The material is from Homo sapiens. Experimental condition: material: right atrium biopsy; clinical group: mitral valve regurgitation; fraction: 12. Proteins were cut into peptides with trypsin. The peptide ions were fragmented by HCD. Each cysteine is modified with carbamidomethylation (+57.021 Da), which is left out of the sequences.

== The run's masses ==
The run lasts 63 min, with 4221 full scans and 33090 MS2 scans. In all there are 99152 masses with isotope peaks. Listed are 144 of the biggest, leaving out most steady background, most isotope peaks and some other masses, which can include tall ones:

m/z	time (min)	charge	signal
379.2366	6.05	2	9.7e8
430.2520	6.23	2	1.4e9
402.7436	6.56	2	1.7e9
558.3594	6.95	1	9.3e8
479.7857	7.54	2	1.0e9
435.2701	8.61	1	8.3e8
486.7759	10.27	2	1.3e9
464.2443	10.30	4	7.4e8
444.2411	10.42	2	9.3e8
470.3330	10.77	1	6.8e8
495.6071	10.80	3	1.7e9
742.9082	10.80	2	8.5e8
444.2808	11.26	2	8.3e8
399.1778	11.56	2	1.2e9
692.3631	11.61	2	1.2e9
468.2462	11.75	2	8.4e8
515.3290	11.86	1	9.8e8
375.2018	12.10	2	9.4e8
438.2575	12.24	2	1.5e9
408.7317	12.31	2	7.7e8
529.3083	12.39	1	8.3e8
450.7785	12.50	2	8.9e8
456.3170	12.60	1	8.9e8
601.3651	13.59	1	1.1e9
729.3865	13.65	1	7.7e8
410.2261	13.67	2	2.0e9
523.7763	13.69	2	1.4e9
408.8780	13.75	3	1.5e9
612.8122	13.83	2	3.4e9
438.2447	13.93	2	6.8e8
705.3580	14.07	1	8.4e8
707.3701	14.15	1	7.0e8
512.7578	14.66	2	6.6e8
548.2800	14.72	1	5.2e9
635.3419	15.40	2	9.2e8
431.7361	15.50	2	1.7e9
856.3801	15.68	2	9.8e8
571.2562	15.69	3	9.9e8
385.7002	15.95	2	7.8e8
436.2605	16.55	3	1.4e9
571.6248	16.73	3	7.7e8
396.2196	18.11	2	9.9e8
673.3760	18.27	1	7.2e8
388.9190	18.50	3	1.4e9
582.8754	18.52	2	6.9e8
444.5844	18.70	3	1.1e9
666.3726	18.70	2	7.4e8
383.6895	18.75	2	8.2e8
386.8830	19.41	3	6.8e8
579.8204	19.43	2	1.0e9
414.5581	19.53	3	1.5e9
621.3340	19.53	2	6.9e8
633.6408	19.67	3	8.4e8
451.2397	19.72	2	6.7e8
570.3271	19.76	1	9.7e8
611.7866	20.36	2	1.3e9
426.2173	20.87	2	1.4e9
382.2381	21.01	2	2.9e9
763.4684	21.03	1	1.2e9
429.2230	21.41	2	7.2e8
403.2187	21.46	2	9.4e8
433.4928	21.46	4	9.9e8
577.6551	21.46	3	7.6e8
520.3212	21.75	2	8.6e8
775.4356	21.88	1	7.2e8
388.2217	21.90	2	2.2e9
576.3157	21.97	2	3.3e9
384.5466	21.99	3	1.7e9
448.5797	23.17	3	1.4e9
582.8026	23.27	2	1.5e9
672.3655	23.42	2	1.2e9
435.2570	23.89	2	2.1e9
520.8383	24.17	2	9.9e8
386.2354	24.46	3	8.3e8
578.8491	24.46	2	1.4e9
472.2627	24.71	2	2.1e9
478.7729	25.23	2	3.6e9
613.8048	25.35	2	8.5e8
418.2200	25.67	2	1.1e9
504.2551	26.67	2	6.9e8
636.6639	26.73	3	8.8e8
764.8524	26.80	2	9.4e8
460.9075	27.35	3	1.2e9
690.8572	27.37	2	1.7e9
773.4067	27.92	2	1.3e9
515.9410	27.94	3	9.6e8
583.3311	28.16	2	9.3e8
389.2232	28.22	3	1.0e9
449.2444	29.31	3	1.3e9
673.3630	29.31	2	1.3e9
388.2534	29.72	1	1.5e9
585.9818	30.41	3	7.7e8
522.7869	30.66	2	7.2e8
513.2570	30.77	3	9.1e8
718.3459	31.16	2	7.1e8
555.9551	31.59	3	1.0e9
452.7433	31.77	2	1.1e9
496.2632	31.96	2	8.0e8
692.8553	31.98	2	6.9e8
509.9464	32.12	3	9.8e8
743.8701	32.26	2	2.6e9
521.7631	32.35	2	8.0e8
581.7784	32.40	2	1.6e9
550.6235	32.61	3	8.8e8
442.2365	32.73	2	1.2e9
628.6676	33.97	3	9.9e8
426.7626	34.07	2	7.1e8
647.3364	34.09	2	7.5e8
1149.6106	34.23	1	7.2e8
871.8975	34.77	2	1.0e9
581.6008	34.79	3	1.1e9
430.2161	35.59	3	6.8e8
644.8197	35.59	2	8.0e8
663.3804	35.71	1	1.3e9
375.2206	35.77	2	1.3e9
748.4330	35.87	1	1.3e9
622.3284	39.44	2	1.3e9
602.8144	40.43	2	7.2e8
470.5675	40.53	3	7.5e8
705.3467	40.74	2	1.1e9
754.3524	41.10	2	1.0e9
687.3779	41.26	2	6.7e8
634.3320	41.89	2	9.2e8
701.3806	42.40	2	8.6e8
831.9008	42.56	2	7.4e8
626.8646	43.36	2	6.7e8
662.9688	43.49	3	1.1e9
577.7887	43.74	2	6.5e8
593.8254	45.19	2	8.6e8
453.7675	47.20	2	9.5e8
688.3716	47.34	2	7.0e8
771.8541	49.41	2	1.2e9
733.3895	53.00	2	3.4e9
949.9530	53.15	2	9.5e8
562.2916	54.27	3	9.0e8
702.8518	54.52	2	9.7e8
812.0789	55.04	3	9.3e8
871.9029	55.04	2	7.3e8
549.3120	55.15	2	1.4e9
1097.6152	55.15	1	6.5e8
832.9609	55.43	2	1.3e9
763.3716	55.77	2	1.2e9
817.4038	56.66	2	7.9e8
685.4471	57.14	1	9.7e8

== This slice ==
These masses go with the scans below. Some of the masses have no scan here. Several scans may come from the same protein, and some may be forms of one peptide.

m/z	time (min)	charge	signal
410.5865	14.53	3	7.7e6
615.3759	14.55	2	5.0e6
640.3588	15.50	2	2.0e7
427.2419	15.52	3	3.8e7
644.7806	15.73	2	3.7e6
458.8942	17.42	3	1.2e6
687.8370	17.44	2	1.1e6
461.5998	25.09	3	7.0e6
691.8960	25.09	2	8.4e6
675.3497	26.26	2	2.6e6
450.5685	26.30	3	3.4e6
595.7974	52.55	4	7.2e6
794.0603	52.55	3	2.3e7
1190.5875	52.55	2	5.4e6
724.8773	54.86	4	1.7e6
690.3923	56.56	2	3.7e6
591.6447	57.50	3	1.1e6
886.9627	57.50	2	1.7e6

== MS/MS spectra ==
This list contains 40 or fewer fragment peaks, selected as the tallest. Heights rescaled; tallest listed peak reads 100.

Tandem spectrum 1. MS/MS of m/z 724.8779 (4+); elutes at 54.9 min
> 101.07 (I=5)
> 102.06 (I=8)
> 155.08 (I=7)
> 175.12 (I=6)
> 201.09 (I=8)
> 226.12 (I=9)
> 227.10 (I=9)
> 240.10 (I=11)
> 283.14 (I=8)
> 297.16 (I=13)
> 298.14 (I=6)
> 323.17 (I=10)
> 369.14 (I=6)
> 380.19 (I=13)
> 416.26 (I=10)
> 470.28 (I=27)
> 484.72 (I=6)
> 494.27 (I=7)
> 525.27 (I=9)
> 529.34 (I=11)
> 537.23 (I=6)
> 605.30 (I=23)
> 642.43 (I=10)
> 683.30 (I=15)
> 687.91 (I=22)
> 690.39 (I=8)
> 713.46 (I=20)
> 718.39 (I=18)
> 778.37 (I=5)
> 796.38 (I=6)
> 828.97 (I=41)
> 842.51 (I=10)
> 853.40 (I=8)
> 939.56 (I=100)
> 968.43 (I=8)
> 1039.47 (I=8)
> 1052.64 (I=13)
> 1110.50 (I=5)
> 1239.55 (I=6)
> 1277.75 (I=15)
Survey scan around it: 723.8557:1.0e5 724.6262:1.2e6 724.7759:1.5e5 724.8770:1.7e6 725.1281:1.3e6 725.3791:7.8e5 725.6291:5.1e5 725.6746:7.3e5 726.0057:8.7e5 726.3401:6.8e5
Annotation: y1 = 175.12, y3 = 416.26, y4 = 529.34, y5 = 642.43, y6 = 713.46, y7 = 842.51, y8 = 939.56, y8²⁺ = 470.28, y9 = 1052.64, y11 = 1277.75, y12²⁺ = 687.91, y16²⁺ = 828.97, b6 = 683.30, b7 = 796.38, b9 = 968.43, b10 = 1039.47, b11 = 1110.50, b12 = 1239.55, b2-H2O = 240.10, b3-H2O = 369.14, b5-H2O = 537.23, b7-H2O = 778.37, a1 = 102.06, int. PG = 155.08, int. AE = 201.09, int. PQ = 226.12, int. EP = 227.10, int. PGAG = 283.14, int. PAQ = 297.16, int. EPA = 298.14, int. PPQ = 323.17, int. GPPQ = 380.19, int. PAQLN(+0.98) = 525.27, immonium Q = 101.07
Possible sequences:
1) EQEPAQLN(+0.98)GAAEPGAGPPQLPEALLLQR via the M+1 peak 0.90

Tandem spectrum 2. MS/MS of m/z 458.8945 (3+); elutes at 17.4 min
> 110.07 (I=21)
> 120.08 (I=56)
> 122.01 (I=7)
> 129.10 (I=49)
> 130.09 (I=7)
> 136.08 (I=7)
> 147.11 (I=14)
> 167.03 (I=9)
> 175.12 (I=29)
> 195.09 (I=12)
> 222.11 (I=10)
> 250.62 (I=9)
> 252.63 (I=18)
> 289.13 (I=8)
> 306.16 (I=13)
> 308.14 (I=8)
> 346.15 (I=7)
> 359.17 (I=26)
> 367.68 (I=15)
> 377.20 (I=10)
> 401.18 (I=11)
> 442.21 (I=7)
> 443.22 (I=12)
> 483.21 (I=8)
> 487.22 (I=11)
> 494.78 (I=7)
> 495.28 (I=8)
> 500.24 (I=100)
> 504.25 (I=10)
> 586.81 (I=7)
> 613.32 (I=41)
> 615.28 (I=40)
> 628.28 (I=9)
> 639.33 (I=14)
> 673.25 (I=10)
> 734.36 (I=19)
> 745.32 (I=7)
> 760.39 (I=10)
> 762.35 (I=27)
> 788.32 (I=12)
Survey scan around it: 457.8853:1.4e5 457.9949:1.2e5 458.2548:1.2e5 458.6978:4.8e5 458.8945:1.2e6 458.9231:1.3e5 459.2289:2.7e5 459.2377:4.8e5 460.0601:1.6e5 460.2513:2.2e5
Annotation: y1 = 175.12, y2 = 306.16, y3 = 443.22, y3²⁺ = 222.11, y4 = 500.24, y4²⁺ = 250.62, y5 = 613.32, y6 = 760.39, b3 = 359.17, b4 = 487.22, b5 = 615.28, b5²⁺ = 308.14, b6 = 762.35, y2-NH3 = 289.13, y4-NH3 = 483.21, b6-NH3 = 745.32, a6 = 734.36, int. GH = 195.09, immonium H = 110.07, immonium F = 120.08
Possible sequences:
1) SDRQQFLGHMR 0.99

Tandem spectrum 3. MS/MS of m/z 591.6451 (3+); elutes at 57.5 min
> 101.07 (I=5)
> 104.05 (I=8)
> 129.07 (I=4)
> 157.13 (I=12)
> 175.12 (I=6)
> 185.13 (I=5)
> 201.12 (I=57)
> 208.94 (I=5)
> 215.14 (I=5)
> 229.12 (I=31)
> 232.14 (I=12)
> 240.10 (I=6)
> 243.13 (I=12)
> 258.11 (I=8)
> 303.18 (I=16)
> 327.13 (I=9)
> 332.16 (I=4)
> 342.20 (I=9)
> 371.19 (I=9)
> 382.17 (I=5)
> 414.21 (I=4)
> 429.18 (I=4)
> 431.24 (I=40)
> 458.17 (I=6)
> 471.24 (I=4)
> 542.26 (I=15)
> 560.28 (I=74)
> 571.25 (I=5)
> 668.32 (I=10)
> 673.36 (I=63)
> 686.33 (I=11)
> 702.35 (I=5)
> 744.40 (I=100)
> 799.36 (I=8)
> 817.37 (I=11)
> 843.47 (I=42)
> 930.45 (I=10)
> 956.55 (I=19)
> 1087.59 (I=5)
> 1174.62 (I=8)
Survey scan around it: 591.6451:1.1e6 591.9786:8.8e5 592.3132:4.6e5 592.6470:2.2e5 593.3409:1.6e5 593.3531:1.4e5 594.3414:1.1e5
Annotation: y1 = 175.12, y2 = 232.14, y3 = 303.18, y4 = 431.24, y5 = 560.28, y6 = 673.36, y7 = 744.40, y8 = 843.47, y9 = 956.55, y10 = 1087.59, y11 = 1174.62, b2 = 229.12, b3 = 342.20, b4 = 471.24, b6 = 686.33, b7 = 817.37, b8 = 930.45, y4-NH3 = 414.21, y5-H2O = 542.26, b6-H2O = 668.32, b7-H2O = 799.36, a2 = 201.12, int. AG = 129.07, int. AL-CO = 157.13, int. AL = 185.13, int. IE-CO = 215.14, int. EQ-H2O = 240.10, int. IE = 243.13, int. EQ = 258.11, int. SML = 332.16, int. IEQ = 371.19, immonium Q = 101.07, immonium M = 104.05
Possible sequences:
1) DLIEQSMLVALEQAGR 0.99

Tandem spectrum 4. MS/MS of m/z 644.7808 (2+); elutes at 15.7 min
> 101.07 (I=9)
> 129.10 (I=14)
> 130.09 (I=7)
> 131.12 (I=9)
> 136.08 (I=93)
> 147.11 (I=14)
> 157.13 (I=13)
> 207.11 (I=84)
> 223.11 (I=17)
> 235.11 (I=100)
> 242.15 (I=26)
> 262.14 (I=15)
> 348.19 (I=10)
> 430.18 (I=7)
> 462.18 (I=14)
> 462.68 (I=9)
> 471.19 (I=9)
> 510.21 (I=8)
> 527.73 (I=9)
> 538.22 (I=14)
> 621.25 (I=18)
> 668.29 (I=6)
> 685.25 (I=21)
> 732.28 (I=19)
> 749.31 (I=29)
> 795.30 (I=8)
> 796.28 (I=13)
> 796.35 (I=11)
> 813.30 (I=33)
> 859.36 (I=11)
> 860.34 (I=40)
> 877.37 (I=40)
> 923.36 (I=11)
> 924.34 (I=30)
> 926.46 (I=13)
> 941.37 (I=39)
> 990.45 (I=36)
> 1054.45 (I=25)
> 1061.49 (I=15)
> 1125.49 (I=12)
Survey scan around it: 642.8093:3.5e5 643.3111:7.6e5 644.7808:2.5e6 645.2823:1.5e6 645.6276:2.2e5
Annotation: y1 = 147.11, y2 = 262.14, y4 = 538.22, y5 = 685.25, y6 = 813.30, y7 = 941.37, y7²⁺ = 471.19, y8 = 1054.45, y8²⁺ = 527.73, y9 = 1125.49, b2 = 235.11, b3 = 348.19, y1-H2O = 129.10, y1-NH3 = 130.09, y5-CH4SO = 621.25, y6-CH4SO = 749.31, y6-H2O = 795.30, y6-NH3 = 796.28, y7-CH4SO = 877.37, y7-H2O = 923.36, y7-NH3 = 924.34, y7-H2O²⁺ = 462.18, y7-NH3²⁺ = 462.68, y8-CH4SO = 990.45, y9-CH4SO = 1061.49, a2 = 207.11, int. IQ = 242.15, immonium Q = 101.07, immonium Y = 136.08
Possible sequences:
1) YAIQQM(+15.99)M(+15.99)EDK 0.99

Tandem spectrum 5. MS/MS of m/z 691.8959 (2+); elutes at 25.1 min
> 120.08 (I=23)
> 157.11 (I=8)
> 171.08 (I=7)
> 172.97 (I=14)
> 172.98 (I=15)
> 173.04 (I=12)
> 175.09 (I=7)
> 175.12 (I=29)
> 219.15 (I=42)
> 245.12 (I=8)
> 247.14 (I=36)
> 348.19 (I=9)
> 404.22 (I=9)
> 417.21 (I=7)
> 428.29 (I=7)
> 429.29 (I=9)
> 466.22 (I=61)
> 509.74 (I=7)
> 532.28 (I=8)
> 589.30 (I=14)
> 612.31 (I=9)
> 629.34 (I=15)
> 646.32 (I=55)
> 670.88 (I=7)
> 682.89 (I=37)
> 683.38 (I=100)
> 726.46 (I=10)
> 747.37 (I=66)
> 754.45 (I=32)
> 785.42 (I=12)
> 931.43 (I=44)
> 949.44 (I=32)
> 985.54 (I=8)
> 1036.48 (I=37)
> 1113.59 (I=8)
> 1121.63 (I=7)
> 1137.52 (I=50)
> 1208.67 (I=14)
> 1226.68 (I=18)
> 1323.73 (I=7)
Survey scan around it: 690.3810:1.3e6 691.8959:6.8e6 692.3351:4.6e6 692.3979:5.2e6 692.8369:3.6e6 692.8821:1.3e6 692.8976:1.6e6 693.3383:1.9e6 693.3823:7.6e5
Annotation: y1 = 175.12, y4 = 404.22, y6 = 532.28, y7 = 629.34, y9 = 785.42, y11 = 985.54, y12 = 1113.59, y13 = 1226.68, b7 = 754.45, b12 = 1121.63, b13 = 1208.67, y1-H2O = 157.11, y2-NH3 = 245.12, y7-NH3 = 612.31, a7 = 726.46, precursor-H2O²⁺ = 682.89, precursor-NH3²⁺ = 683.38
Possible sequences:
1) RLQSLGVPGAAASR 0.99

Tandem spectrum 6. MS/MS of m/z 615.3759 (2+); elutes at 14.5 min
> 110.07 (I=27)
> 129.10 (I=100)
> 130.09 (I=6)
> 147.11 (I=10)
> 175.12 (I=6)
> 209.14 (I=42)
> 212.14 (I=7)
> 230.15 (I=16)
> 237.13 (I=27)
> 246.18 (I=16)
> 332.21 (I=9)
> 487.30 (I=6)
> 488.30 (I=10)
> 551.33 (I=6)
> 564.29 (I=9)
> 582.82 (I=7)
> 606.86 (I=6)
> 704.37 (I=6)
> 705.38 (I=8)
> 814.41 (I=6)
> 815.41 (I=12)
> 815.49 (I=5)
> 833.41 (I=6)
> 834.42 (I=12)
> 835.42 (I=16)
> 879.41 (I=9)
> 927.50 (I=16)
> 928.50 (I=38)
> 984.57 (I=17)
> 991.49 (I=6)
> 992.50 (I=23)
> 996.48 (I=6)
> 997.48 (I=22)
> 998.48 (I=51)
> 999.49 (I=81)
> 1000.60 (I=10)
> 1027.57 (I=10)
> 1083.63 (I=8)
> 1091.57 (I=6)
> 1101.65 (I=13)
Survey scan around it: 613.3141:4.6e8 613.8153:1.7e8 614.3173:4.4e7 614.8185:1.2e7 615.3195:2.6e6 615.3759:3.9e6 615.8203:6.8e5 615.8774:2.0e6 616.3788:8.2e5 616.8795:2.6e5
Annotation: y1 = 147.11, y2 = 246.18, y4 = 488.30, y7 = 815.49, y9 = 1000.60, y10 = 1101.65, y10²⁺ = 551.33, b2 = 230.15, b9 = 984.57, b10 = 1083.63, y1-H2O = 129.10, y1-NH3 = 130.09, b2-H2O = 212.14, precursor-NH3²⁺ = 606.86
Possible sequences:
1) KTGKEVVLEVK 0.99

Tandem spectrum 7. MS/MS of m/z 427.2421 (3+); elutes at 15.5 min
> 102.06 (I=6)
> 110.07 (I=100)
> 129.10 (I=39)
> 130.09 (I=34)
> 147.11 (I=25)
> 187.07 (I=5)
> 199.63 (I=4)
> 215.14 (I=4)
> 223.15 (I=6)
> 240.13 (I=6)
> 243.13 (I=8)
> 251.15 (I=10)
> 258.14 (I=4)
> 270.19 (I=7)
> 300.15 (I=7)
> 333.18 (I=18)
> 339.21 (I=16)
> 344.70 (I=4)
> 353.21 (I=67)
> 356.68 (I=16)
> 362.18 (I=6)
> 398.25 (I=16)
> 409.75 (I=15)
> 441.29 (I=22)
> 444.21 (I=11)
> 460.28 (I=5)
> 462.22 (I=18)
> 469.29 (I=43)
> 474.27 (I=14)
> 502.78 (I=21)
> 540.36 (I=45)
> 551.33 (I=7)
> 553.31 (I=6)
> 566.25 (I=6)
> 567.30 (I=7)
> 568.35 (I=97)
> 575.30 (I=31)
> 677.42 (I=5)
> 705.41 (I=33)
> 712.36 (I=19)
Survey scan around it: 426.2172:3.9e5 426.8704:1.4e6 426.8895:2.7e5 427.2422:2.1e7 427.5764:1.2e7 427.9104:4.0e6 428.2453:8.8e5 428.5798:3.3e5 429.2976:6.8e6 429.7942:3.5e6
Annotation: y1 = 147.11, y3 = 333.18, y4 = 462.22, y5 = 575.30, y6 = 712.36, y6²⁺ = 356.68, b2 = 270.19, b3 = 398.25, b3²⁺ = 199.63, b4 = 469.29, b5 = 568.35, b6 = 705.41, b6²⁺ = 353.21, b7²⁺ = 409.75, b8²⁺ = 474.27, b9²⁺ = 502.78, b10²⁺ = 567.30, y1-H2O = 129.10, y1-NH3 = 130.09, y2-H2O = 258.14, y4-H2O = 444.21, y10-H2O²⁺ = 553.31, b5-NH3 = 551.33, b6-NH3²⁺ = 344.70, a4 = 441.29, a5 = 540.36, a6 = 677.42, int. EG = 187.07, int. LE-CO = 215.14, int. HL-CO = 223.15, int. LE = 243.13, int. HL = 251.15, int. LEG = 300.15, immonium E = 102.06, immonium H = 110.07
Possible sequences:
1) RLQAVHLEGEK 0.99

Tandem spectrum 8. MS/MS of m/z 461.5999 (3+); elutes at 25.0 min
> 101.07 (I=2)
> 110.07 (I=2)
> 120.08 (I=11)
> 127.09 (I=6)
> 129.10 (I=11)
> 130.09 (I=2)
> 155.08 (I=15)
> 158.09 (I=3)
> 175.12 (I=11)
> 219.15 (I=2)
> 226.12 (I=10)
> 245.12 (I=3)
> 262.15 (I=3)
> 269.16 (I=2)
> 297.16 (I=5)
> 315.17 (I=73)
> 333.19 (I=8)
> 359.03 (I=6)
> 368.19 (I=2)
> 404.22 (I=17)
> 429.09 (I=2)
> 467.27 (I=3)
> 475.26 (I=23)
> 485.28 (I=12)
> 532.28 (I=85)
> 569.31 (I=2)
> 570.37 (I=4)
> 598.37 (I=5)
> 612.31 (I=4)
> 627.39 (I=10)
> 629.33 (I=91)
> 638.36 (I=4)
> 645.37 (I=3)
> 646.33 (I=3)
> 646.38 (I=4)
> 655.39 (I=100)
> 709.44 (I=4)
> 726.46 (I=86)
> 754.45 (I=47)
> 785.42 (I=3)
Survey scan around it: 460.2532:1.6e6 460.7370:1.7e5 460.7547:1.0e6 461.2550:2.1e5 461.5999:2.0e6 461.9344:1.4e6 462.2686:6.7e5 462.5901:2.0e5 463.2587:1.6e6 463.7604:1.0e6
Same neutral mass as scan 5, in a different charge state and at about the same time. Recurring here: scan 5's b7, y1, y4, y6, y7 and y9.
Annotation: y1 = 175.12, y2 = 262.15, y3 = 333.19, y4 = 404.22, y5 = 475.26, y6 = 532.28, y7 = 629.33, y7²⁺ = 315.17, y9 = 785.42, b4 = 485.28, b5 = 598.37, b6 = 655.39, b7 = 754.45, y1-NH3 = 158.09, y2-NH3 = 245.12, y7-NH3 = 612.31, b2-NH3²⁺ = 127.09, b4-H2O = 467.27, b6-NH3 = 638.36, a5 = 570.37, a6 = 627.39, a7 = 726.46, int. PG = 155.08, int. PGA = 226.12, int. PGAA = 297.16, int. PGAAA = 368.19, immonium Q = 101.07
Possible sequences:
1) RLQSLGVPGAAASR 0.99

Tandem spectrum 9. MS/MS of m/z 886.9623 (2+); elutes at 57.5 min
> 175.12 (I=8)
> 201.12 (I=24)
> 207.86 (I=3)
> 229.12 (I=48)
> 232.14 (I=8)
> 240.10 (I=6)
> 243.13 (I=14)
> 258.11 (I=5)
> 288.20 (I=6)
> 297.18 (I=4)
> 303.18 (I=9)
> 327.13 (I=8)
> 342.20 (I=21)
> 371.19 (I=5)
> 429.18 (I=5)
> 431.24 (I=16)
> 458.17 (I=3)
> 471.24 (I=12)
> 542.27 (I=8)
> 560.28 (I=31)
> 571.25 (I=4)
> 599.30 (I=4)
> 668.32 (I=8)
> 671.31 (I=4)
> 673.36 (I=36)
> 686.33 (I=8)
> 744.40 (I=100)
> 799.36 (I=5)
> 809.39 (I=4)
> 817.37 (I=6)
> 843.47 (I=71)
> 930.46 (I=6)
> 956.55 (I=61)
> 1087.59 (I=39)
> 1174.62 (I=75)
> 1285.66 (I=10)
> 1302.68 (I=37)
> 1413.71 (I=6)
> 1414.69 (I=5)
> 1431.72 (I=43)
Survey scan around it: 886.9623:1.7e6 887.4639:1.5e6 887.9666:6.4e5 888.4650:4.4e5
The same neutral mass as scan 3, at another charge and at about the same time. The peaks in common include that scan's y4, y5, y6, y7, y8, y9, y10 and y11.
Annotation: y1 = 175.12, y2 = 232.14, y3 = 303.18, y4 = 431.24, y5 = 560.28, y6 = 673.36, y7 = 744.40, y8 = 843.47, y9 = 956.55, y10 = 1087.59, y11 = 1174.62, y12 = 1302.68, y13 = 1431.72, b2 = 229.12, b3 = 342.20, b4 = 471.24, b5 = 599.30, b6 = 686.33, b7 = 817.37, b8 = 930.46, y5-H2O = 542.27, y12-NH3 = 1285.66, y13-H2O = 1413.71, y13-NH3 = 1414.69, b6-H2O = 668.32, b7-H2O = 799.36, a2 = 201.12, int. EQ-H2O = 240.10, int. IE = 243.13, int. EQ = 258.11, int. IEQ = 371.19
Possible sequences:
1) DLIEQSMLVALEQAGR 0.99

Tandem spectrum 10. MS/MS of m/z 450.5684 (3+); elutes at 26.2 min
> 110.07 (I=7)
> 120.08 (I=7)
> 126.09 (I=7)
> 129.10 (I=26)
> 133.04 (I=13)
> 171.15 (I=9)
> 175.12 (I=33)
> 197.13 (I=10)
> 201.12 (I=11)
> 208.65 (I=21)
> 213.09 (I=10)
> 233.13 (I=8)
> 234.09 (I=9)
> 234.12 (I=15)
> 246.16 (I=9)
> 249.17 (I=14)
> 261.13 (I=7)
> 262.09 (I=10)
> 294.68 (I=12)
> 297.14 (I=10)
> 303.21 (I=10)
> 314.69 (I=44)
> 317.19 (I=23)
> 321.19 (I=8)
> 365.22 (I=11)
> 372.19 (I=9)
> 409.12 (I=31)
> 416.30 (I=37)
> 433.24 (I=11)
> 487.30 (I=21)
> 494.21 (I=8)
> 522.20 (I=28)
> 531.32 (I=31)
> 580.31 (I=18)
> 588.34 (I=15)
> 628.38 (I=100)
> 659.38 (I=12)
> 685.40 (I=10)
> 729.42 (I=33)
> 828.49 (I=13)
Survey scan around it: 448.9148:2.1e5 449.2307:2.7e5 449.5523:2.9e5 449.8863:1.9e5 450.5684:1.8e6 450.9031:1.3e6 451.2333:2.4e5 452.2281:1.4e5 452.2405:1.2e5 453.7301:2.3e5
Annotation: y1 = 175.12, y2 = 303.21, y3 = 416.30, y3²⁺ = 208.65, y4 = 531.32, y5 = 628.38, y5²⁺ = 314.69, y6 = 729.42, y6²⁺ = 365.22, y7 = 828.49, b2 = 262.09, b3 = 409.12, b4 = 522.20, a1 = 133.04, a2 = 234.09, a4 = 494.21, int. VT = 201.12, int. PD = 213.09, int. M(+15.99)L-CO = 233.13, int. M(+15.99)L = 261.13
Possible sequences:
1) CTM(+15.99)LVTPDLKR 0.99

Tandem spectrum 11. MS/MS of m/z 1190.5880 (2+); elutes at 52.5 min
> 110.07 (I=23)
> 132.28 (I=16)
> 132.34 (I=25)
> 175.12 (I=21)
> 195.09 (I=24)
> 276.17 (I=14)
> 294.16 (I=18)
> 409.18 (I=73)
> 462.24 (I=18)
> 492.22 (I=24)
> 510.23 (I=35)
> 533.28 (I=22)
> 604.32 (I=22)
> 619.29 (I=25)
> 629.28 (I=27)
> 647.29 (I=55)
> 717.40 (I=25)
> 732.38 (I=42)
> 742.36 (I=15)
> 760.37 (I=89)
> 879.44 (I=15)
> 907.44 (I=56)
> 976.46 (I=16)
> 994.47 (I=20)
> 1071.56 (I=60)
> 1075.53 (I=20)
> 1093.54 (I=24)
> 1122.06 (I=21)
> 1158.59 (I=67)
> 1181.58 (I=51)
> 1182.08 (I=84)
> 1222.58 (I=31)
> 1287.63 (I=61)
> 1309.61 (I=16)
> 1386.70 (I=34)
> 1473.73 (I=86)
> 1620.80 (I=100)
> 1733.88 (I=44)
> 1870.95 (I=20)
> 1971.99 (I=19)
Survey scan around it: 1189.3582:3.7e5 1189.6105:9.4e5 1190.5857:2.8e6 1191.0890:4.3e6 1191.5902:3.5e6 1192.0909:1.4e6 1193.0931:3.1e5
Annotation: y1 = 175.12, y2 = 276.17, y3 = 462.24, y4 = 533.28, y5 = 604.32, y6 = 717.40, y9 = 1071.56, y10 = 1158.59, y11 = 1287.63, y12 = 1386.70, y13 = 1473.73, y14 = 1620.80, y15 = 1733.88, y16 = 1870.95, y17 = 1971.99, y20²⁺ = 1122.06, b2 = 195.09, b3 = 294.16, b4 = 409.18, b5 = 510.23, b6 = 647.29, b7 = 760.37, b8 = 907.44, b9 = 994.47, b10 = 1093.54, b11 = 1222.58, b12 = 1309.61, b5-H2O = 492.22, b6-H2O = 629.28, b7-H2O = 742.36, b9-H2O = 976.46, b10-H2O = 1075.53, a6 = 619.29, a7 = 732.38, a8 = 879.44, precursor-H2O²⁺ = 1181.58, precursor-NH3²⁺ = 1182.08, immonium H = 110.07
Possible sequences:
1) HGVDTHLFSVESPQELAAWTR 0.99

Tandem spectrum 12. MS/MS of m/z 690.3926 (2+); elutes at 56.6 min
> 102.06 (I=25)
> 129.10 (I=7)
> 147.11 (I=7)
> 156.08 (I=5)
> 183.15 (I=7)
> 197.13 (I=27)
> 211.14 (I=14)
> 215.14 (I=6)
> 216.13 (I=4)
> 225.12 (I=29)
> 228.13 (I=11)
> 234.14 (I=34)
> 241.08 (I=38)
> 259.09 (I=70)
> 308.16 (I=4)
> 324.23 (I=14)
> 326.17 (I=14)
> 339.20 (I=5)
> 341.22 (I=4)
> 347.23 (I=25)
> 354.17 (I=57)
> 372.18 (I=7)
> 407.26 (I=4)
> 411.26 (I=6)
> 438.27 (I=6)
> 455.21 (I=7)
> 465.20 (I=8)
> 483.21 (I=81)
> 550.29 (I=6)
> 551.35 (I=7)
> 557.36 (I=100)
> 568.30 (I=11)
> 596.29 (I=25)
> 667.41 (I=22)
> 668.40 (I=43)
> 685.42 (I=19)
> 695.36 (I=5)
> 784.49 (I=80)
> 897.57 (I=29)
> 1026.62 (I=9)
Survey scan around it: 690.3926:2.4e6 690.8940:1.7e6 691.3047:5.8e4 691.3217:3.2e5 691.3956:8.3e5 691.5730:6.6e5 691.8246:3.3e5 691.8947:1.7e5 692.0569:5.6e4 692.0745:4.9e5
Annotation: -
Possible sequences: no confident match

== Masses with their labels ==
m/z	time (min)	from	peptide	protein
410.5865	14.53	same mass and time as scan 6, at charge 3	KTGKEVVLEVK	SNTA1
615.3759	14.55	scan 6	KTGKEVVLEVK	SNTA1
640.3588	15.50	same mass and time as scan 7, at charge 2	RLQAVHLEGEK	MYOM2
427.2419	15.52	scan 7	RLQAVHLEGEK	MYOM2
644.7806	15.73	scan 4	YAIQQM(+15.99)M(+15.99)EDK	MYOM2
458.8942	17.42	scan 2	SDRQQFLGHMR	ASPH
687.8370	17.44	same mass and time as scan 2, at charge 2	SDRQQFLGHMR	ASPH
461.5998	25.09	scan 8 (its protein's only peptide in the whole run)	RLQSLGVPGAAASR	MDP1 (rests on one peptide)
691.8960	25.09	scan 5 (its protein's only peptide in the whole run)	RLQSLGVPGAAASR	MDP1 (rests on one peptide)
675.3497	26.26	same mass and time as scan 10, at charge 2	CTM(+15.99)LVTPDLKR	MYOM2
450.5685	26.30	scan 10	CTM(+15.99)LVTPDLKR	MYOM2
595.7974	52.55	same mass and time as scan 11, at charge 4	HGVDTHLFSVESPQELAAWTR	SNTA1
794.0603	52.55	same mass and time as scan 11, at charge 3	HGVDTHLFSVESPQELAAWTR	SNTA1
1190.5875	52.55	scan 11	HGVDTHLFSVESPQELAAWTR	SNTA1
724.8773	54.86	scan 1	EQEPAQLN(+0.98)GAAEPGAGPPQLPEALLLQR via the M+1 peak	SNTA1
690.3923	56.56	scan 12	unassigned	-
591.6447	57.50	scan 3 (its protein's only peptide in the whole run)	DLIEQSMLVALEQAGR	OTUD7B (rests on one peptide)
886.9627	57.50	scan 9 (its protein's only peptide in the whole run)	DLIEQSMLVALEQAGR	OTUD7B (rests on one peptide)

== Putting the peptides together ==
- Scans 1, 6 and 11: 3 peptides of Alpha-1-syntrophin (SNTA1, Q13424). These scans cover residues 58-85, 157-167 and 374-394 of its 505 residues.
- Scans 4, 7 and 10: 3 peptides of Myomesin-2 (MYOM2, P54296). These scans cover residues 129-138, 299-309 and 485-495 of its 1465 residues.